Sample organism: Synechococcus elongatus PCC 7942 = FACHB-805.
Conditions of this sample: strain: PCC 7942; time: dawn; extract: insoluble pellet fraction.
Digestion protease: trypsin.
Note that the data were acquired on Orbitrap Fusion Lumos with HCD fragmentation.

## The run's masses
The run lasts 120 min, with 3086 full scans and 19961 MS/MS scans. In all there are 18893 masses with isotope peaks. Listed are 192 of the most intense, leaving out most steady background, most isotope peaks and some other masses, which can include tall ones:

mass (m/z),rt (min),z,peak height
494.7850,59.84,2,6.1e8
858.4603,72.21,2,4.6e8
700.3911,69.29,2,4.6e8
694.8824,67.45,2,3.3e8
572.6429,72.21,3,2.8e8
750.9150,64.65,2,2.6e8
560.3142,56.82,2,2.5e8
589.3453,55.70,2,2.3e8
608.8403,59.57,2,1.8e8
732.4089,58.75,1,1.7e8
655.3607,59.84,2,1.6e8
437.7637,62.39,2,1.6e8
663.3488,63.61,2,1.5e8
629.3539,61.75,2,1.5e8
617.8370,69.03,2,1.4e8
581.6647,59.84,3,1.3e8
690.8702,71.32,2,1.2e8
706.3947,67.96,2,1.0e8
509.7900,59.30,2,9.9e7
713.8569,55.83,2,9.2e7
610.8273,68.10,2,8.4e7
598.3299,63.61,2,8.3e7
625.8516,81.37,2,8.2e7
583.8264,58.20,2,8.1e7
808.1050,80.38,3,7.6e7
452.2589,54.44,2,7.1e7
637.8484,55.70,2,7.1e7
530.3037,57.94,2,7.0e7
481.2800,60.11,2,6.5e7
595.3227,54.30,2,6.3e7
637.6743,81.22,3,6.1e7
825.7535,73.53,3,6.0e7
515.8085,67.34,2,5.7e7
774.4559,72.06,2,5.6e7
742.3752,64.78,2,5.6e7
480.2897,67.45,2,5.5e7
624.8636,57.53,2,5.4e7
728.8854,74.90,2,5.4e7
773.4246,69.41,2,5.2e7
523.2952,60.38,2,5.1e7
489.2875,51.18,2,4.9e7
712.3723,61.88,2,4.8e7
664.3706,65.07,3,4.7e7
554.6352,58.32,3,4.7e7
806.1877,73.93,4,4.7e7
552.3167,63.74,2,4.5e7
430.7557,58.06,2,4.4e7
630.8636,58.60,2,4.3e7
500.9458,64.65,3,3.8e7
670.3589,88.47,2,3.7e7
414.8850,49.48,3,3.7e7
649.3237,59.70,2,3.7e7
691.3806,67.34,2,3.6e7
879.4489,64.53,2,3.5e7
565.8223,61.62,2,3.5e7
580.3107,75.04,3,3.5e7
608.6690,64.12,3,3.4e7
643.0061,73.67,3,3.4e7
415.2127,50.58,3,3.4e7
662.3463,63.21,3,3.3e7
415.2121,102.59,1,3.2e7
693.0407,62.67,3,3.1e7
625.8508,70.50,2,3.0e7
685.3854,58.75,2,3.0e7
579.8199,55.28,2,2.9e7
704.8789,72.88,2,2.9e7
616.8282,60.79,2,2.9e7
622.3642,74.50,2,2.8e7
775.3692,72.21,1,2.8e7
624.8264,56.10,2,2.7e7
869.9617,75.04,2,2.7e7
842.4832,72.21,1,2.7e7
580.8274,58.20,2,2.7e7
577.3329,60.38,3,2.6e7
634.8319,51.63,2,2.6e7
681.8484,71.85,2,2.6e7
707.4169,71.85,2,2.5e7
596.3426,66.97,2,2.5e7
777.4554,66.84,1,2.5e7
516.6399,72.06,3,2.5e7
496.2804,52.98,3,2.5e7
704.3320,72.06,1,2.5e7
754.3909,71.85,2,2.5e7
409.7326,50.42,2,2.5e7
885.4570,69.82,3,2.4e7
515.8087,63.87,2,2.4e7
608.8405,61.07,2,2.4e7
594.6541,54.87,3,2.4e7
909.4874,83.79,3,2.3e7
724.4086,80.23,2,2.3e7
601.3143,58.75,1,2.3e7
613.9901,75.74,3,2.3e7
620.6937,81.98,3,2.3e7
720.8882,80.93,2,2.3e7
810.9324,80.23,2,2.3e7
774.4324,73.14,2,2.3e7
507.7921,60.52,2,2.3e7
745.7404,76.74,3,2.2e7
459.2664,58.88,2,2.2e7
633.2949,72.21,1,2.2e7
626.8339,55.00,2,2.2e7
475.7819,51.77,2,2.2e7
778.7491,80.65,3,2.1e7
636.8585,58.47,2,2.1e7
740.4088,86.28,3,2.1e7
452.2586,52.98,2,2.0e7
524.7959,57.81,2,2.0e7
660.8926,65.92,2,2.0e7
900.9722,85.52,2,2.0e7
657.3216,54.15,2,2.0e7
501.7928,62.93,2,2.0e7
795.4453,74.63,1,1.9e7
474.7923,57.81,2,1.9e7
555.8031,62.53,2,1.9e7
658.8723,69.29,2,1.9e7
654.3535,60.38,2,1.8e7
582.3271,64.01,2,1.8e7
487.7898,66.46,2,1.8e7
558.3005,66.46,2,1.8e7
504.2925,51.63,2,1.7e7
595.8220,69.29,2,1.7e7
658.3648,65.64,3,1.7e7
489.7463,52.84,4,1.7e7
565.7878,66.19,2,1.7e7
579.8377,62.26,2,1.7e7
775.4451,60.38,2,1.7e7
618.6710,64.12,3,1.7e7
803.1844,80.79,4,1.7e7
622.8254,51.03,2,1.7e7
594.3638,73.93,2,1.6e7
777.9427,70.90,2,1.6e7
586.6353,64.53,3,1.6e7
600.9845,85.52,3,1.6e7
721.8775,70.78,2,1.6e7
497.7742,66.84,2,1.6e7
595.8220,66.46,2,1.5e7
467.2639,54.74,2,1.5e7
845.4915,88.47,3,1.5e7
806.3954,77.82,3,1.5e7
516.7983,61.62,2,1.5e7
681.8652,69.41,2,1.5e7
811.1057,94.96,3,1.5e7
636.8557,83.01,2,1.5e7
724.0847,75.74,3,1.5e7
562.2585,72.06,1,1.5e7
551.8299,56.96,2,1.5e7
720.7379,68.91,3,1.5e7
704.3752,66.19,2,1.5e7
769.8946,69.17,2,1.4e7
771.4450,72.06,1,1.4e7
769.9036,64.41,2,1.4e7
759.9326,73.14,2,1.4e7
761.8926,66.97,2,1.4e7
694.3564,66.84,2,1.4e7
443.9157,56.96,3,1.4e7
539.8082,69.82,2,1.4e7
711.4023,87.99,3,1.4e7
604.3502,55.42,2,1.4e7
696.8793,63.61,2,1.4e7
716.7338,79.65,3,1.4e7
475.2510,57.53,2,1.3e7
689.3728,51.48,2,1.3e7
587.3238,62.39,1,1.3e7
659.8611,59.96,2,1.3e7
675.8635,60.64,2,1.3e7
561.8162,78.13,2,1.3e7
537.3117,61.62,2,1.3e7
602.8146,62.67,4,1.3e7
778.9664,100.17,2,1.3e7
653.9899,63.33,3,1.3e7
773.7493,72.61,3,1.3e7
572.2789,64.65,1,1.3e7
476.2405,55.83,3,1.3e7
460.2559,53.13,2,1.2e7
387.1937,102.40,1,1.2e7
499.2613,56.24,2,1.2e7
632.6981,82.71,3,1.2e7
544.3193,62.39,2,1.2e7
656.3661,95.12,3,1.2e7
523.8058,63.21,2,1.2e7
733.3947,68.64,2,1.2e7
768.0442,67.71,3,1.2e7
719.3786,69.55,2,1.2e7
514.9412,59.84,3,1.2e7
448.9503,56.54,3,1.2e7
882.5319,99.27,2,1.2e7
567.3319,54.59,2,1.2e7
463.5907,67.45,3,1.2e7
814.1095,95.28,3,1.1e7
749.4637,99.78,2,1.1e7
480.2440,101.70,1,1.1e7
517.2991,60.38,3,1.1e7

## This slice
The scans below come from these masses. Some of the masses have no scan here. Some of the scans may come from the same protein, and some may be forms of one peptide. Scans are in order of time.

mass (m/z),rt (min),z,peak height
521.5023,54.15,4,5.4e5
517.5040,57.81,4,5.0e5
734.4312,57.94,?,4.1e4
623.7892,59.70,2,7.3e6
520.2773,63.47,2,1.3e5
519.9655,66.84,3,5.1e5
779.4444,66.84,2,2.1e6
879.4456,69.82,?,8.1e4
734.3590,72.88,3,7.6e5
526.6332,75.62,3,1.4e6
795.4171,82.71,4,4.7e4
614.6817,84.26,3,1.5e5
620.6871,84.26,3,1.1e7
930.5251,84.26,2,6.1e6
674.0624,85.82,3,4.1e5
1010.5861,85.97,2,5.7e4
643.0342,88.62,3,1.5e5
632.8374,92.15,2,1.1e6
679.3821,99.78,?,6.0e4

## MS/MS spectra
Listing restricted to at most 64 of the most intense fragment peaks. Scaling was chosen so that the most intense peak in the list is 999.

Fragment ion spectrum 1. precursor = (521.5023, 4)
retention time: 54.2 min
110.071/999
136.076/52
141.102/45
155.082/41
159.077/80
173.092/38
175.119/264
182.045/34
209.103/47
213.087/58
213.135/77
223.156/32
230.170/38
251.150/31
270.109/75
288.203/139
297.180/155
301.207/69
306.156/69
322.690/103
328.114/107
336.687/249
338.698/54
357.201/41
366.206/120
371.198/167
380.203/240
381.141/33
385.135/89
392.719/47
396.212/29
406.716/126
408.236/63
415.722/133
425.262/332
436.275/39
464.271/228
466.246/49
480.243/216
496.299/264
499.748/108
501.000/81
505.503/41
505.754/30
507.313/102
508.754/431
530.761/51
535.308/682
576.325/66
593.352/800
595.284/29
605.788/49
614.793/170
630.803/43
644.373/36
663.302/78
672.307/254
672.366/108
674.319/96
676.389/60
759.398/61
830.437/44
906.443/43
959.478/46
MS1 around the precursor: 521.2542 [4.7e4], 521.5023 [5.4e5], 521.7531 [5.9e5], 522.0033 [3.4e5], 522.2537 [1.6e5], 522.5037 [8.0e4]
Sequence: [TMT6plex]-AYAHSAEGPDDM[Oxidation]PAHIR
Estimated confidence: confident, 99%
Close rivals: none found
From: YjbQ family protein (Synpcc7942_0078, Q31S59)
Ions assigned: Imm-H = 110.071; Imm-Y = 136.076; internal GP = 155.082; internal SA = 159.077; y1 = 175.119; internal AH = 209.103; internal PD = 213.087; y3++ = 213.135; internal HI-CO = 223.156; tag ion = 230.170; internal HI = 251.150; internal GPD = 270.109; y2 = 288.203; y5++ = 297.180; b1 = 301.207; internal PAH = 306.156; internal PDD = 328.114; b4++ = 336.687; b5-H2O++ = 371.198; b5++ = 380.203; internal GPDD = 385.135; b6-H2O++ = 406.716; y3-NH3 = 408.236; b6++ = 415.722; y3 = 425.262; a2 = 436.275; b2 = 464.271; b7++ = 480.243; y4 = 496.299; b8-H2O++ = 499.748; precursor-CH4SO++++ = 505.503; precursor-CH4SO++++ isotope = 505.754; a3 = 507.313; b8++ = 508.754; b3 = 535.308; y5-NH3 = 576.325; y5 = 593.352; b10-H2O++ = 605.788; b10++ = 614.793; a4 = 644.373; b11-H2O++ = 663.302; b11++ = 672.307; b4 = 672.366; y6-CH4SO = 676.389; b5 = 759.398; b6 = 830.437; y8-CH4SO = 906.443; b7 = 959.478

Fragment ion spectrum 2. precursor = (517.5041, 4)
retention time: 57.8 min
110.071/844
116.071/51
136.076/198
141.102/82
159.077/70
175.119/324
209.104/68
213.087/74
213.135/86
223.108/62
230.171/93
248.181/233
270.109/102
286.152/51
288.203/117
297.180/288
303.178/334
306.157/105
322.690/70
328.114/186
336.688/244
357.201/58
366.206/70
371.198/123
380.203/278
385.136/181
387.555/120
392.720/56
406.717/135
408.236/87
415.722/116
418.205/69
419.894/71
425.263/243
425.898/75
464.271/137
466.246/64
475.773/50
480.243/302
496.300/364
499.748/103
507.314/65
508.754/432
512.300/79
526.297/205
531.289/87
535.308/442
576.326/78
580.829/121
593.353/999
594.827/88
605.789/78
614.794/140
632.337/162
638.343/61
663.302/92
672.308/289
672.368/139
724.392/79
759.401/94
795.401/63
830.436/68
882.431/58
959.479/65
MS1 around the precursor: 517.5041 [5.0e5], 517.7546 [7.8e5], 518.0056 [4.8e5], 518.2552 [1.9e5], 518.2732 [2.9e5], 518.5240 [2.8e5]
Against scan 1, this peptide measures about 15.99 Da lighter. Shared peaks include scan 1's b11++, y1, y2, y3, y3++, y4, y5 and y5++.
Sequence: [TMT6plex]-AYAHSAEGPDDMPAHIR
Estimated confidence: confident, 99%
Close rivals: none found
From: YjbQ family protein (Synpcc7942_0078, Q31S59)
Ions assigned: Imm-H = 110.071; Imm-Y = 136.076; internal SA = 159.077; y1 = 175.119; internal AH = 209.104; internal PD = 213.087; y3++ = 213.135; tag ion = 230.171; internal GPD = 270.109; y2 = 288.203; y5++ = 297.180; internal PAH = 306.157; internal PDD = 328.114; b4++ = 336.688; b5-H2O++ = 371.198; b5++ = 380.203; internal GPDD = 385.136; b6-H2O++ = 406.717; y3-NH3 = 408.236; b6++ = 415.722; y3 = 425.263; b2 = 464.271; b7++ = 480.243; y4 = 496.300; b8-H2O++ = 499.748; a3 = 507.314; b8++ = 508.754; b3 = 535.308; y5-NH3 = 576.326; y5 = 593.353; b10-H2O++ = 605.789; b10++ = 614.794; b11-H2O++ = 663.302; b11++ = 672.308; b4 = 672.368; y6 = 724.392; b5 = 759.401; b6 = 830.436; b7 = 959.479

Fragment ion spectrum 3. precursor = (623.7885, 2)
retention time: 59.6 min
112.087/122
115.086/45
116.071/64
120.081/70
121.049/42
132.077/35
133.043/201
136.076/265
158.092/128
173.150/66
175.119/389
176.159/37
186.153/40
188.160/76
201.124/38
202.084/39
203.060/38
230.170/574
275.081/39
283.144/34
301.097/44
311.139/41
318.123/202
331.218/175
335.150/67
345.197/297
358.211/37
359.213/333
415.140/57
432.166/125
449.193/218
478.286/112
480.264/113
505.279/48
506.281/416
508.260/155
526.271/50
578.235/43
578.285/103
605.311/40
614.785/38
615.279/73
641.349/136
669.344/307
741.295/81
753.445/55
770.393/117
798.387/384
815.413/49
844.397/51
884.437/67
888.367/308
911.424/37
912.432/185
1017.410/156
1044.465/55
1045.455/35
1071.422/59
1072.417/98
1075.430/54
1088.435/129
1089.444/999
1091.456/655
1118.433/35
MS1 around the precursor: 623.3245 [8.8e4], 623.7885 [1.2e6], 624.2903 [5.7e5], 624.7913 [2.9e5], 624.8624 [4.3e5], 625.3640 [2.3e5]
Sequence: [TMT6plex]-EFYENC[Carbamidomethyl]R
Estimated confidence: confident, 99%
Close rivals: none found
From: Polyamine aminopropyltransferase (speE, Q31QK9)
Ions assigned: Imm-R-NH3 = 112.087; Imm-F = 120.081; Imm-C(cam) = 133.043; Imm-Y = 136.076; y1-NH3 = 158.092; y1 = 175.119; tag ion = 230.170; internal NC[Carbamidomethyl] = 275.081; internal FY-CO = 283.144; internal FY = 311.139; y2-NH3 = 318.123; a1 = 331.218; y2 = 335.150; b1 = 359.213; y3-NH3 = 432.166; y3 = 449.193; a2 = 478.286; b2 = 506.281; y4 = 578.235; precursor-H2O++ = 614.785; precursor-NH3++ = 615.279; a3 = 641.349; b3 = 669.344; y5 = 741.295; a4 = 770.393; b4 = 798.387; a5 = 884.437; y6 = 888.367; b5 = 912.432

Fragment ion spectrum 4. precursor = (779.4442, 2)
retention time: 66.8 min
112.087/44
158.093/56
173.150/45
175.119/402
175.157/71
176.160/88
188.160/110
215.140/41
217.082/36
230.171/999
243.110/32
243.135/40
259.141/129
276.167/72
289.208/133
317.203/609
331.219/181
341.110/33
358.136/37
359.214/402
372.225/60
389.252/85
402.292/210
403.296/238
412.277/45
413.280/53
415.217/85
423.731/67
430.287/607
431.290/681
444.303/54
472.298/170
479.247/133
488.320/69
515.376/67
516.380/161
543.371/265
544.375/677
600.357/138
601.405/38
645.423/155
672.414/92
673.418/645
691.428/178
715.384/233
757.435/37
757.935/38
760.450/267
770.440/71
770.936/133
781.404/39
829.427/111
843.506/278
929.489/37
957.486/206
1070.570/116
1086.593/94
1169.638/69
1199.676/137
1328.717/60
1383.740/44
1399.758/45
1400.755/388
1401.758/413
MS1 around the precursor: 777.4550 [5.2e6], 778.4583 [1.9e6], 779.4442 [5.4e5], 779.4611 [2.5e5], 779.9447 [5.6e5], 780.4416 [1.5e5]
Sequence: [TMT6plex]-ELQDNQIVLTR
Estimated confidence: confident, 99%
Close rivals: none found
From: Uncharacterized protein (Synpcc7942_0759, Q31Q78)
Ions assigned: Imm-R-NH3 = 112.087; y1-NH3 = 158.093; y1 = 175.119; tag ion = 230.171; y2-NH3 = 259.141; y2 = 276.167; a1 = 331.219; internal QDN = 358.136; b1 = 359.214; y3-NH3 = 372.225; y3 = 389.252; a2 = 444.303; b2 = 472.298; y4 = 488.320; b3 = 600.357; y5 = 601.405; b4 = 715.384; precursor-H2O++ = 770.440; precursor-NH3++ = 770.936; b5 = 829.427; y7 = 843.506; a6 = 929.489; b6 = 957.486; b7 = 1070.570; y9 = 1086.593; b8 = 1169.638; y10 = 1199.676

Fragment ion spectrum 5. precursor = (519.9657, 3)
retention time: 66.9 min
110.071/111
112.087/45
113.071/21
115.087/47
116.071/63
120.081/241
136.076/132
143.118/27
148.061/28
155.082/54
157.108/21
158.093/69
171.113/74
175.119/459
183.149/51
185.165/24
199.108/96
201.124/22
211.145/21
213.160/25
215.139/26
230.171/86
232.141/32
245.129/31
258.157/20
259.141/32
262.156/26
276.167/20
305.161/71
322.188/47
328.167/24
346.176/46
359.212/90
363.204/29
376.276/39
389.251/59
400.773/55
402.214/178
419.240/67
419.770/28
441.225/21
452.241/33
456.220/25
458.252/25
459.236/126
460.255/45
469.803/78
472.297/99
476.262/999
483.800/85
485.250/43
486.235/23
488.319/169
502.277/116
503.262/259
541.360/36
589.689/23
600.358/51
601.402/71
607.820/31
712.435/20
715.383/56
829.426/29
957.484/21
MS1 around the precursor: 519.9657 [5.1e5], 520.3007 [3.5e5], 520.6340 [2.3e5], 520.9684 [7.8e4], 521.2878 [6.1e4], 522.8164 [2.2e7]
Same neutral mass as scan 4, in a different charge state and at about the same time. The peaks in common include that scan's b4, b5, b6, y1, y2, y3, y4 and y5.
Sequence: [TMT6plex]-ELQDNQIVLTR
Estimated confidence: confident, 99%
Close rivals: none found
From: Uncharacterized protein (Synpcc7942_0759, Q31Q78)
Ions assigned: Imm-R-NH3 = 112.087; y1-H2O = 157.108; y1-NH3 = 158.093; y1 = 175.119; tag ion = 230.171; y2-H2O = 258.157; y2-NH3 = 259.141; y2 = 276.167; b1 = 359.212; y3 = 389.251; b2 = 472.297; y4 = 488.319; b3 = 600.358; y5 = 601.402; y6-NH3 = 712.435; b4 = 715.383; b5 = 829.426; b6 = 957.484

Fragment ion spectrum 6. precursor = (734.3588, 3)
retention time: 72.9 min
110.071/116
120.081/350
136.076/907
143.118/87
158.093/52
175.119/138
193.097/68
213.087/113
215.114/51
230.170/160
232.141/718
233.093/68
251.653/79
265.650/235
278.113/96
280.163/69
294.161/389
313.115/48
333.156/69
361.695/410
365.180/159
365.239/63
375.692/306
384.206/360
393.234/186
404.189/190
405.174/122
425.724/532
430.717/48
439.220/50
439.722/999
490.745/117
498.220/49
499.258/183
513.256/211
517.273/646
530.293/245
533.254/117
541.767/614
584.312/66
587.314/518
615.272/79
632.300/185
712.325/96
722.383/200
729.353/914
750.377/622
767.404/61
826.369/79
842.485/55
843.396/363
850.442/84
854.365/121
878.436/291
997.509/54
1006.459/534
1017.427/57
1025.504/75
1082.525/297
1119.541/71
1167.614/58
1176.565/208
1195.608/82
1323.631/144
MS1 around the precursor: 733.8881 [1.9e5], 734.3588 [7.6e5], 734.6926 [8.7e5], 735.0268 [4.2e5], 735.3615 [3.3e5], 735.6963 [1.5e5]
Sequence: [TMT6plex]-YHGYQFGIYNPDLGDGR
Estimated confidence: confident, 99%
Close rivals: none found
From: Protein nucleotidyltransferase YdiU (ydiU, Q8KPU0)
Ions assigned: Imm-H = 110.071; Imm-F = 120.081; Imm-Y = 136.076; y1-NH3 = 158.093; y1 = 175.119; internal PD = 213.087; y2-NH3 = 215.114; tag ion = 230.170; y2 = 232.141; b2++ = 265.650; internal YN = 278.113; b3++ = 294.161; internal QFG = 333.156; y7++ = 365.180; a1 = 365.239; b4++ = 375.692; b1 = 393.234; y4 = 404.189; b5-H2O++ = 430.717; b5++ = 439.722; internal PDLGD = 498.220; y5-H2O = 499.258; b6++ = 513.256; y5 = 517.273; b2 = 530.293; b7-NH3++ = 533.254; b7++ = 541.767; b3 = 587.314; y6-NH3 = 615.272; y6 = 632.300; y7-NH3 = 712.325; a4 = 722.383; y7 = 729.353; b4 = 750.377; y8-NH3 = 826.369; y8 = 843.396; a5 = 850.442; b5 = 878.436; a6 = 997.509; y9 = 1006.459; b6 = 1025.504; b7 = 1082.525; y10 = 1119.541; a8 = 1167.614; y11 = 1176.565; b8 = 1195.608; y12 = 1323.631

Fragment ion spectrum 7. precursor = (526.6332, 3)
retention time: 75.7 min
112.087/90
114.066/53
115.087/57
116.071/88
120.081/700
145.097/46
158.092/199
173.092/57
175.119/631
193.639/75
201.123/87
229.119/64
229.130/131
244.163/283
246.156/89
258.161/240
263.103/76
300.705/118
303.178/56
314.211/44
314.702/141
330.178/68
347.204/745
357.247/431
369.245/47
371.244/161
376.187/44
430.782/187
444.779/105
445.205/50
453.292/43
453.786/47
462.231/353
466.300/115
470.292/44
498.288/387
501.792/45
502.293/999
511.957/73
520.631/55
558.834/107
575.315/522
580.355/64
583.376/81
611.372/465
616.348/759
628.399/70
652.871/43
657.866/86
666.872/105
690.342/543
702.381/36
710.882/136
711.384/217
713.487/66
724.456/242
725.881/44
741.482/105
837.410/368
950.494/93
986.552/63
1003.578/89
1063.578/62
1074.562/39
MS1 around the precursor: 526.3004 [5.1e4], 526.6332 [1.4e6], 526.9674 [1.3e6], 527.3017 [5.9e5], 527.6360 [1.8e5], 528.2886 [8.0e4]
Sequence: [TMT6plex]-RELLFDLDTAR
Estimated confidence: confident, 99%
Close rivals: none found
From: PKHD-type hydroxylase Synpcc7942_0015 (Synpcc7942_0015, Q31SC2)
Ions assigned: Imm-R-NH3 = 112.087; Imm-F = 120.081; internal TA-CO = 145.097; y1-NH3 = 158.092; internal TA = 173.092; y1 = 175.119; b1++ = 193.639; internal DL-CO = 201.123; internal DL = 229.119; y2-NH3 = 229.130; y2 = 246.156; b2++ = 258.161; internal FD = 263.103; b3++ = 314.702; y3-NH3 = 330.178; y3 = 347.204; b4++ = 371.244; internal LFD = 376.187; b5++ = 444.779; y4-NH3 = 445.205; y4 = 462.231; b2-NH3 = 498.288; b6++ = 502.293; precursor-H2O+++ = 520.631; b7++ = 558.834; y5 = 575.315; b3-NH3 = 611.372; b8++ = 616.348; b3 = 628.399; b9-H2O++ = 657.866; b9++ = 666.872; y6 = 690.342; a4 = 713.487; b4-NH3 = 724.456; b4 = 741.482; y7 = 837.410; y8 = 950.494; b6-NH3 = 986.552; b6 = 1003.578; y9 = 1063.578

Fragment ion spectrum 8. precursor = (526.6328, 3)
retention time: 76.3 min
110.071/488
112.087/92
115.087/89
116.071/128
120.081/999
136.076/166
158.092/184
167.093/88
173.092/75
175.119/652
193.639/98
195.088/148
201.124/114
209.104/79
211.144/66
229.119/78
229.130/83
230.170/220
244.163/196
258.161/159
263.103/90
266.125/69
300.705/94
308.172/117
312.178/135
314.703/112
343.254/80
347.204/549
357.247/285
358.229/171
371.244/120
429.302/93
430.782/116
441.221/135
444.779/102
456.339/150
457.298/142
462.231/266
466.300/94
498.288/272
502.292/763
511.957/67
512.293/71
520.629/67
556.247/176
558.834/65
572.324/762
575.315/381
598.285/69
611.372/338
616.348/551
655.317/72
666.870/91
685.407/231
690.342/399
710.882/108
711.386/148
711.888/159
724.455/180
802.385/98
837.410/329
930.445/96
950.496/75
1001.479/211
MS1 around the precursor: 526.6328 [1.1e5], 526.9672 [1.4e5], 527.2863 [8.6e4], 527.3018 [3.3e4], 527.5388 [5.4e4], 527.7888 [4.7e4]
Same precursor as scan 7. Shared peaks include that scan's b9++, y1, y3, y4, y5, y6, y7 and y8.
Sequence: [TMT6plex]-RELLFDLDTAR
Estimated confidence: confident, 99%
Close rivals: none found
From: PKHD-type hydroxylase Synpcc7942_0015 (Synpcc7942_0015, Q31SC2)
Ions assigned: Imm-R-NH3 = 112.087; Imm-F = 120.081; y1-NH3 = 158.092; internal TA = 173.092; y1 = 175.119; b1++ = 193.639; internal DL-CO = 201.124; internal DL = 229.119; y2-NH3 = 229.130; tag ion = 230.170; b2++ = 258.161; internal FD = 263.103; b3++ = 314.703; y3 = 347.204; b4++ = 371.244; b5++ = 444.779; y4 = 462.231; b2-NH3 = 498.288; b6++ = 502.292; precursor-H2O+++ = 520.629; b7++ = 558.834; y5 = 575.315; b3-NH3 = 611.372; b8++ = 616.348; b9++ = 666.870; y6 = 690.342; b4-NH3 = 724.455; y7 = 837.410; y8 = 950.496

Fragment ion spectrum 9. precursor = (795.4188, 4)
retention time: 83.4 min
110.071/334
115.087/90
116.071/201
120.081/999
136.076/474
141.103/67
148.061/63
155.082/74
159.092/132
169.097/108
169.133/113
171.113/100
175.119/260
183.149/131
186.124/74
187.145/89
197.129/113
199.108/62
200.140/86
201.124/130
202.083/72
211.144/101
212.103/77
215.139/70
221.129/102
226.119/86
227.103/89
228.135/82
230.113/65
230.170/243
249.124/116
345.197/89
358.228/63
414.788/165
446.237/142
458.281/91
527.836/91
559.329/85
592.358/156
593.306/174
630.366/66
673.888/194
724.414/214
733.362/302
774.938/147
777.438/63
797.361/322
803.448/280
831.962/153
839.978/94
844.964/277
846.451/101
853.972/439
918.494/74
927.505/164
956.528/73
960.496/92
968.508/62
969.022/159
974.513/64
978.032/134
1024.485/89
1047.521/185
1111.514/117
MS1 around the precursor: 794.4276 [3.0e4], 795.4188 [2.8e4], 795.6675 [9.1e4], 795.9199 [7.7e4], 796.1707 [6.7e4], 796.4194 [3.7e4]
Sequence: [TMT6plex]-QLK[TMT6plex]PEEYTTGTFTLSNLGM[Oxidation]FGVDR
Estimated confidence: confident, 99%
Close rivals: none found
From: Dihydrolipoamide acetyltransferase component of pyruvate dehydrogenase complex (Synpcc7942_1068, Q31PC1)
Ions assigned: Imm-F = 120.081; Imm-Y = 136.076; internal LG = 171.113; y1 = 175.119; internal TL-CO = 187.145; internal TL-H2O = 197.129; internal PE-CO = 199.108; internal NL-CO = 200.140; internal LS = 201.124; internal SN = 202.083; internal TL = 215.139; internal TF-CO = 221.129; internal PE = 227.103; internal NL = 228.135; tag ion = 230.170; internal TF = 249.124; b1 = 358.228; b3++ = 414.788; y4 = 446.237; b5++ = 527.836; b6++ = 592.358; y5 = 593.306; b7++ = 673.888; b8++ = 724.414; y7-CH4SO = 733.362; b9++ = 774.938; y7 = 797.361; b10++ = 803.448; b11-H2O++ = 844.964; y8-CH4SO = 846.451; b11++ = 853.972; b12-H2O++ = 918.494; b12++ = 927.505; y9-CH4SO = 960.496; b13-H2O++ = 969.022; b13++ = 978.032; y9 = 1024.485; y10-CH4SO = 1047.521; y10 = 1111.514

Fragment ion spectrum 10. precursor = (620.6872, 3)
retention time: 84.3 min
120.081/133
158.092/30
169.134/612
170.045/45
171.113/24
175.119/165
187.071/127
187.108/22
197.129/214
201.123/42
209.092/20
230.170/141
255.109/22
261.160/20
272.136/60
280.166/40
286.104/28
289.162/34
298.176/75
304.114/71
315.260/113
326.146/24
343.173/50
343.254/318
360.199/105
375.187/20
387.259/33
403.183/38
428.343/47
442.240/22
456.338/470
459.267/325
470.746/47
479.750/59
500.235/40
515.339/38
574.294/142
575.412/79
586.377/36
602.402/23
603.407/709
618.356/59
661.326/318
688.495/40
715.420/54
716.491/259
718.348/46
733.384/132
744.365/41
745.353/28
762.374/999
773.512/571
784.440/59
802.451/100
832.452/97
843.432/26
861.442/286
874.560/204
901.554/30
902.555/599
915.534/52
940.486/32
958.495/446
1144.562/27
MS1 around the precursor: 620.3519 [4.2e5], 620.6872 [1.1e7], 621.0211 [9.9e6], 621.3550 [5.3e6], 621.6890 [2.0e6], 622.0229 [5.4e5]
Sequence: [TMT6plex]-IIFLGEPVTSDVANR
Estimated confidence: confident, 99%
Close rivals: none found
From: ATP-dependent Clp protease proteolytic subunit 1 (clpP1, P54415)
Ions assigned: Imm-F = 120.081; y1-NH3 = 158.092; internal PV-CO = 169.134; internal LG = 171.113; y1 = 175.119; internal GE = 187.071; internal PV = 197.129; internal VT = 201.123; tag ion = 230.170; internal IF = 261.160; y2-NH3 = 272.136; internal PVT-H2O = 280.166; internal TSD-H2O = 286.104; y2 = 289.162; internal PVT = 298.176; internal TSD = 304.114; a1 = 315.260; y3-NH3 = 343.173; b1 = 343.254; y3 = 360.199; internal VTSD = 403.183; a2 = 428.343; y4-NH3 = 442.240; b2 = 456.338; y4 = 459.267; y9-H2O++ = 470.746; y9++ = 479.750; internal PVTSD = 500.235; y5 = 574.294; a3 = 575.412; b3 = 603.407; y6 = 661.326; a4 = 688.495; b4 = 716.491; y7-H2O = 744.365; y7-NH3 = 745.353; y7 = 762.374; b5 = 773.512; y8-H2O = 843.432; y8 = 861.442; a6 = 874.560; b6 = 902.555; y9-H2O = 940.486; y9 = 958.495; y11 = 1144.562

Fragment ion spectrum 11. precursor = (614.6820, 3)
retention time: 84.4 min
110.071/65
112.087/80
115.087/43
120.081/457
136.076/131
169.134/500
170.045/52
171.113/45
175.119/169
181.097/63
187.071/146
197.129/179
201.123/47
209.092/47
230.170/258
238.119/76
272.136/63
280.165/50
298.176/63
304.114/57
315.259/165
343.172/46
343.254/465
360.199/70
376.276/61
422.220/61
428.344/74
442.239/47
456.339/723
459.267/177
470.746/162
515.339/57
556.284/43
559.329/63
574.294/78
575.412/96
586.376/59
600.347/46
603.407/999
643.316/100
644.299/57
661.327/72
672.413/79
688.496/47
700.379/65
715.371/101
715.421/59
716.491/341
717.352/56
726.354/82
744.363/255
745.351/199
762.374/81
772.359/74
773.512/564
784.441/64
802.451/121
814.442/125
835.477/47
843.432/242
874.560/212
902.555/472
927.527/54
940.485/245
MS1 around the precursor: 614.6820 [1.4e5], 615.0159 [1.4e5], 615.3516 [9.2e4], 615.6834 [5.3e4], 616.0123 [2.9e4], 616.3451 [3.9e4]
Sequence: unidentified

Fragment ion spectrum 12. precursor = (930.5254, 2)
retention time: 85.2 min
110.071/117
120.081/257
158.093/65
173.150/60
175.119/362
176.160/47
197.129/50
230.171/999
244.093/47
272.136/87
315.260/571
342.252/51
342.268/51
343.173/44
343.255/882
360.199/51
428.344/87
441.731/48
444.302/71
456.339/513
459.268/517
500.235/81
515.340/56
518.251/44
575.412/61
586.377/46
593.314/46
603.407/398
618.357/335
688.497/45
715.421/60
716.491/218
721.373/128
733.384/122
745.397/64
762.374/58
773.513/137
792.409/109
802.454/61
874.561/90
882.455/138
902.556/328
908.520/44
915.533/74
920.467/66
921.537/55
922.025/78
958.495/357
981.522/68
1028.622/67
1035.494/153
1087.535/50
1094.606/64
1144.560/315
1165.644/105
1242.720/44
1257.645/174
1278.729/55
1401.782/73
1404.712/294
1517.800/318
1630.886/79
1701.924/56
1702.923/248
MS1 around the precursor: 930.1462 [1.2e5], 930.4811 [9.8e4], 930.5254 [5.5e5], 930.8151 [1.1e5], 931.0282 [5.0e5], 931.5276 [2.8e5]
Same neutral mass as scan 10, at another charge. Recurring here: that scan's b5, b6, y1, y3, y4, y7, y9 and y11.
Sequence: [TMT6plex]-IIFLGEPVTSDVANR
Estimated confidence: confident, 99%
Close rivals: none found
From: ATP-dependent Clp protease proteolytic subunit 1 (clpP1, P54415)
Ions assigned: Imm-F = 120.081; y1-NH3 = 158.093; y1 = 175.119; internal PV = 197.129; tag ion = 230.171; y2-NH3 = 272.136; a1 = 315.260; y3-NH3 = 343.173; b1 = 343.255; y3 = 360.199; a2 = 428.344; b2 = 456.339; y4 = 459.268; internal PVTSD = 500.235; a3 = 575.412; b3 = 603.407; a4 = 688.497; b4 = 716.491; y7 = 762.374; b5 = 773.513; a6 = 874.561; b6 = 902.556; y9 = 958.495; y10 = 1087.535; y11 = 1144.560; y12 = 1257.645; b11 = 1401.782; y13 = 1404.712; y14 = 1517.800

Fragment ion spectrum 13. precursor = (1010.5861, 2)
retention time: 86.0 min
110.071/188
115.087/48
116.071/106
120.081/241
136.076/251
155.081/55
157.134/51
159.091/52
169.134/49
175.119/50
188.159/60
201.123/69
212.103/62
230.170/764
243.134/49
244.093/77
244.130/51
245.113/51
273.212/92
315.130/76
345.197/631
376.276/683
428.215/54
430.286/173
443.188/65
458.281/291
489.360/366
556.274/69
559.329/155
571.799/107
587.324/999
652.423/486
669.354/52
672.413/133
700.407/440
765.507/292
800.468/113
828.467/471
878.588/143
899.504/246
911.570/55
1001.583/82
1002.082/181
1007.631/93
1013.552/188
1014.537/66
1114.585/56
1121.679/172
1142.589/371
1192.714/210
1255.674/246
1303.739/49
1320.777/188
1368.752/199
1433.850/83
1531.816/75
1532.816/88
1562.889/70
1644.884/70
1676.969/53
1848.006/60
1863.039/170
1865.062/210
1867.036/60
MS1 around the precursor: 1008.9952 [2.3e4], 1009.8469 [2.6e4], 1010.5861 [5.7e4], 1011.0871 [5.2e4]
Sequence: [TMT6plex]-DIEIQANEILYIK[TMT6plex]
Estimated confidence: confident, 99%
Close rivals: none found
From: ATP-dependent Clp protease proteolytic subunit 1 (clpP1, P54415)
Ions assigned: Imm-Y = 136.076; tag ion = 230.170; internal IE = 243.134; internal NE = 244.093; internal ANE = 315.130; b1 = 345.197; y1 = 376.276; internal ANEI = 428.215; a2 = 430.286; internal QANE = 443.188; b2 = 458.281; y2 = 489.360; a3 = 559.329; b3 = 587.324; y3 = 652.423; a4 = 672.413; b4 = 700.407; y4 = 765.507; a5 = 800.468; b5 = 828.467; y5 = 878.588; b6 = 899.504; precursor-H2O++ = 1001.583; precursor-NH3++ = 1002.082; y6 = 1007.631; b7 = 1013.552; a8 = 1114.585; y7 = 1121.679; b8 = 1142.589; y8 = 1192.714; b9 = 1255.674; y9-NH3 = 1303.739; y9 = 1320.777; b10 = 1368.752; y10 = 1433.850; b11 = 1531.816; b11 isotope = 1532.816; y11 = 1562.889

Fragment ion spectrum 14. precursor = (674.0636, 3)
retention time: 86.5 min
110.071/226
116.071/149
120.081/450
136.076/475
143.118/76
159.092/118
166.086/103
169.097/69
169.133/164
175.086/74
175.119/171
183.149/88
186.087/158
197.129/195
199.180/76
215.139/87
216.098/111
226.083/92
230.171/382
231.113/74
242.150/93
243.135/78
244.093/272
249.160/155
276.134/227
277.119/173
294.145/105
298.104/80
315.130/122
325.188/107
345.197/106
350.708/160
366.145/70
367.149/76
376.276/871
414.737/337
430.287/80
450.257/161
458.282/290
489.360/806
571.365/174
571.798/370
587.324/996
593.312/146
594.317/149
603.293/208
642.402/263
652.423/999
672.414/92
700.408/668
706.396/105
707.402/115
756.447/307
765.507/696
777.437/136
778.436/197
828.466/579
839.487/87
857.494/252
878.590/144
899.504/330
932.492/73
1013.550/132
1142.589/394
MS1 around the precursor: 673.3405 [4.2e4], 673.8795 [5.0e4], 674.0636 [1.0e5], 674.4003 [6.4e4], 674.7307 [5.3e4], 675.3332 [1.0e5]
The same neutral mass as scan 13, at another charge. Shared peaks include that scan's b6, b7, b8, y1, y2, y3, y4 and y5.
Sequence: [TMT6plex]-DIEIQANEILYIK[TMT6plex]
Estimated confidence: confident, 99%
Close rivals: none found
From: ATP-dependent Clp protease proteolytic subunit 1 (clpP1, P54415)
Ions assigned: Imm-Y = 136.076; internal AN = 186.087; internal IE-CO = 215.139; internal NE-CO = 216.098; internal NE-H2O = 226.083; tag ion = 230.171; internal IQ = 242.150; internal IE = 243.135; internal NE = 244.093; internal ANE = 315.130; b1 = 345.197; y1 = 376.276; a2 = 430.287; b2 = 458.282; y2 = 489.360; b3 = 587.324; y3 = 652.423; a4 = 672.414; b4 = 700.408; y4 = 765.507; b5 = 828.466; y5 = 878.590; b6 = 899.504; b7 = 1013.550; b8 = 1142.589

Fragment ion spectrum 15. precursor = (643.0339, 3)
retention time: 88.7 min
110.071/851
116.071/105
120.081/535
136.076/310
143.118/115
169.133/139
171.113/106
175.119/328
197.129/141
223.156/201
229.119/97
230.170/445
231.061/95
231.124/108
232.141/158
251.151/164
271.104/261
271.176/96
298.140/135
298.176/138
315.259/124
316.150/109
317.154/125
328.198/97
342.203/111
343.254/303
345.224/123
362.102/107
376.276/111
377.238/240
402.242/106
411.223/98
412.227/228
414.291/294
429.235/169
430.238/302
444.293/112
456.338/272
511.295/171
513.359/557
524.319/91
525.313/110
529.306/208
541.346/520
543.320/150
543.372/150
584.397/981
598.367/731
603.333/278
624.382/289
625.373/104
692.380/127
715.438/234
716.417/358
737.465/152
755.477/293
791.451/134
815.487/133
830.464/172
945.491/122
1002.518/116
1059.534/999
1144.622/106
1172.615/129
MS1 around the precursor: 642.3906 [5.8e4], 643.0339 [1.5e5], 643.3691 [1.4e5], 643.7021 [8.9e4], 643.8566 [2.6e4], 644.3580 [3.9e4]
Sequence: [TMT6plex]-IAVAMDDGGLLTPVLGR
Estimated confidence: confident, 99%
Close rivals: none found
From: Dihydrolipoamide acetyltransferase component of pyruvate dehydrogenase complex (Synpcc7942_1068, Q31PC1)
Ions assigned: internal AV-CO = 143.118; internal PV-CO = 169.133; internal AV = 171.113; y1 = 175.119; internal PV = 197.129; tag ion = 230.170; internal DD = 231.061; y2 = 232.141; y5++ = 271.176; internal TPV = 298.176; a1 = 315.259; y3-NH3 = 328.198; b1 = 343.254; y3 = 345.224; internal MDD = 362.102; b2 = 414.291; y4 = 444.293; b3 = 513.359; y5-NH3 = 524.319; y5 = 541.346; b4 = 584.397; y6-H2O = 624.382; y6-NH3 = 625.373; b5 = 715.438; y7-H2O = 737.465; y7 = 755.477; b6 = 830.464; b7 = 945.491; b8 = 1002.518; b9 = 1059.534; a10 = 1144.622; b10 = 1172.615

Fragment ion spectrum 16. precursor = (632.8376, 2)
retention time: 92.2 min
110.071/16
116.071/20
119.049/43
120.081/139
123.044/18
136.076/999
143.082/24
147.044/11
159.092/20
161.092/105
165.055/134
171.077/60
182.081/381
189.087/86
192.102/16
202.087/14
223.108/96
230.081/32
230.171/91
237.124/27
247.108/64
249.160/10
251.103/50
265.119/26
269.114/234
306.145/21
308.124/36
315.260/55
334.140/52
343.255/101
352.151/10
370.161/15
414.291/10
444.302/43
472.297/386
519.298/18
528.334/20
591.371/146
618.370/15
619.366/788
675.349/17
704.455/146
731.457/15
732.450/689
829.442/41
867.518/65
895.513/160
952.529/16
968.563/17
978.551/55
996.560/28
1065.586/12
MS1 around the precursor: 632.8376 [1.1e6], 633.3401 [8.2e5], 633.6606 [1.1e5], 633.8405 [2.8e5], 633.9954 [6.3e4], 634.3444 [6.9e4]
Sequence: [TMT6plex]-LEFLYTSY
Estimated confidence: confident, 99%
Close rivals: none found
From: Uncharacterized protein (Synpcc7942_0759, Q31Q78)
Ions assigned: Imm-F = 120.081; Imm-Y = 136.076; internal TS-CO = 161.092; internal TS-H2O = 171.077; y1 = 182.081; internal TS = 189.087; tag ion = 230.171; internal YT-CO = 237.124; internal YT-H2O = 247.108; y2-H2O = 251.103; internal YT = 265.119; y2 = 269.114; a1 = 315.260; b1 = 343.255; y3-H2O = 352.151; y3 = 370.161; a2 = 444.302; b2 = 472.297; a3 = 591.371; b3 = 619.366; a4 = 704.455; b4 = 732.450; a5 = 867.518; b5 = 895.513; a6 = 968.563; b6-H2O = 978.551; b6 = 996.560; b7-H2O = 1065.586

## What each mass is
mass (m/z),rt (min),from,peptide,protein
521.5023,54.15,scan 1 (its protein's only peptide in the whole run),[TMT6plex]-AYAHSAEGPDDM[Oxidation]PAHIR,YjbQ family protein (Q31S59) (rests on one peptide)
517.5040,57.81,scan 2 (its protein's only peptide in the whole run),[TMT6plex]-AYAHSAEGPDDMPAHIR,YjbQ family protein (Q31S59) (rests on one peptide)
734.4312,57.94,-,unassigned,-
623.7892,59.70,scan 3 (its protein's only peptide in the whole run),[TMT6plex]-EFYENC[Carbamidomethyl]R,speE (rests on one peptide)
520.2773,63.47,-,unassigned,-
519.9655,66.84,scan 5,[TMT6plex]-ELQDNQIVLTR,Uncharacterized protein (Q31Q78)
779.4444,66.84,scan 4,[TMT6plex]-ELQDNQIVLTR,Uncharacterized protein (Q31Q78)
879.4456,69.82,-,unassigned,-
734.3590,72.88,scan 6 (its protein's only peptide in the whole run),[TMT6plex]-YHGYQFGIYNPDLGDGR,ydiU (rests on one peptide)
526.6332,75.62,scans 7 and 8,[TMT6plex]-RELLFDLDTAR,Synpcc7942_0015
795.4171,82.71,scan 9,[TMT6plex]-QLK[TMT6plex]PEEYTTGTFTLSNLGM[Oxidation]FGVDR,Dihydrolipoamide acetyltransferase component of pyruvate dehydrogenase complex (Q31PC1)
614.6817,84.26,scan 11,unassigned,-
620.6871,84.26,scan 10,[TMT6plex]-IIFLGEPVTSDVANR,clpP1
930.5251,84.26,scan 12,[TMT6plex]-IIFLGEPVTSDVANR,clpP1
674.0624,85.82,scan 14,[TMT6plex]-DIEIQANEILYIK[TMT6plex],clpP1
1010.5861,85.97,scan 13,[TMT6plex]-DIEIQANEILYIK[TMT6plex],clpP1
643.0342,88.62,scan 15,[TMT6plex]-IAVAMDDGGLLTPVLGR,Dihydrolipoamide acetyltransferase component of pyruvate dehydrogenase complex (Q31PC1)
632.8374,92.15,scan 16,[TMT6plex]-LEFLYTSY,Uncharacterized protein (Q31Q78)
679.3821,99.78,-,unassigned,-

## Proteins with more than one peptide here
- Scans 4, 5 and 16: 2 peptides of Uncharacterized protein (Synpcc7942_0759, Q31Q78). These scans cover residues 268-275 and 448-458 of its 459 residues.
- Scans 9 and 15: 2 peptides of Dihydrolipoamide acetyltransferase component of pyruvate dehydrogenase complex (Synpcc7942_1068, Q31PC1). These scans cover residues 296-312 and 336-359 of its 431 residues.
- Scans 10, 12, 13 and 14: 2 peptides of ATP-dependent Clp protease proteolytic subunit 1 (clpP1, P54415). These scans cover residues 27-41 and 133-145 of its 197 residues.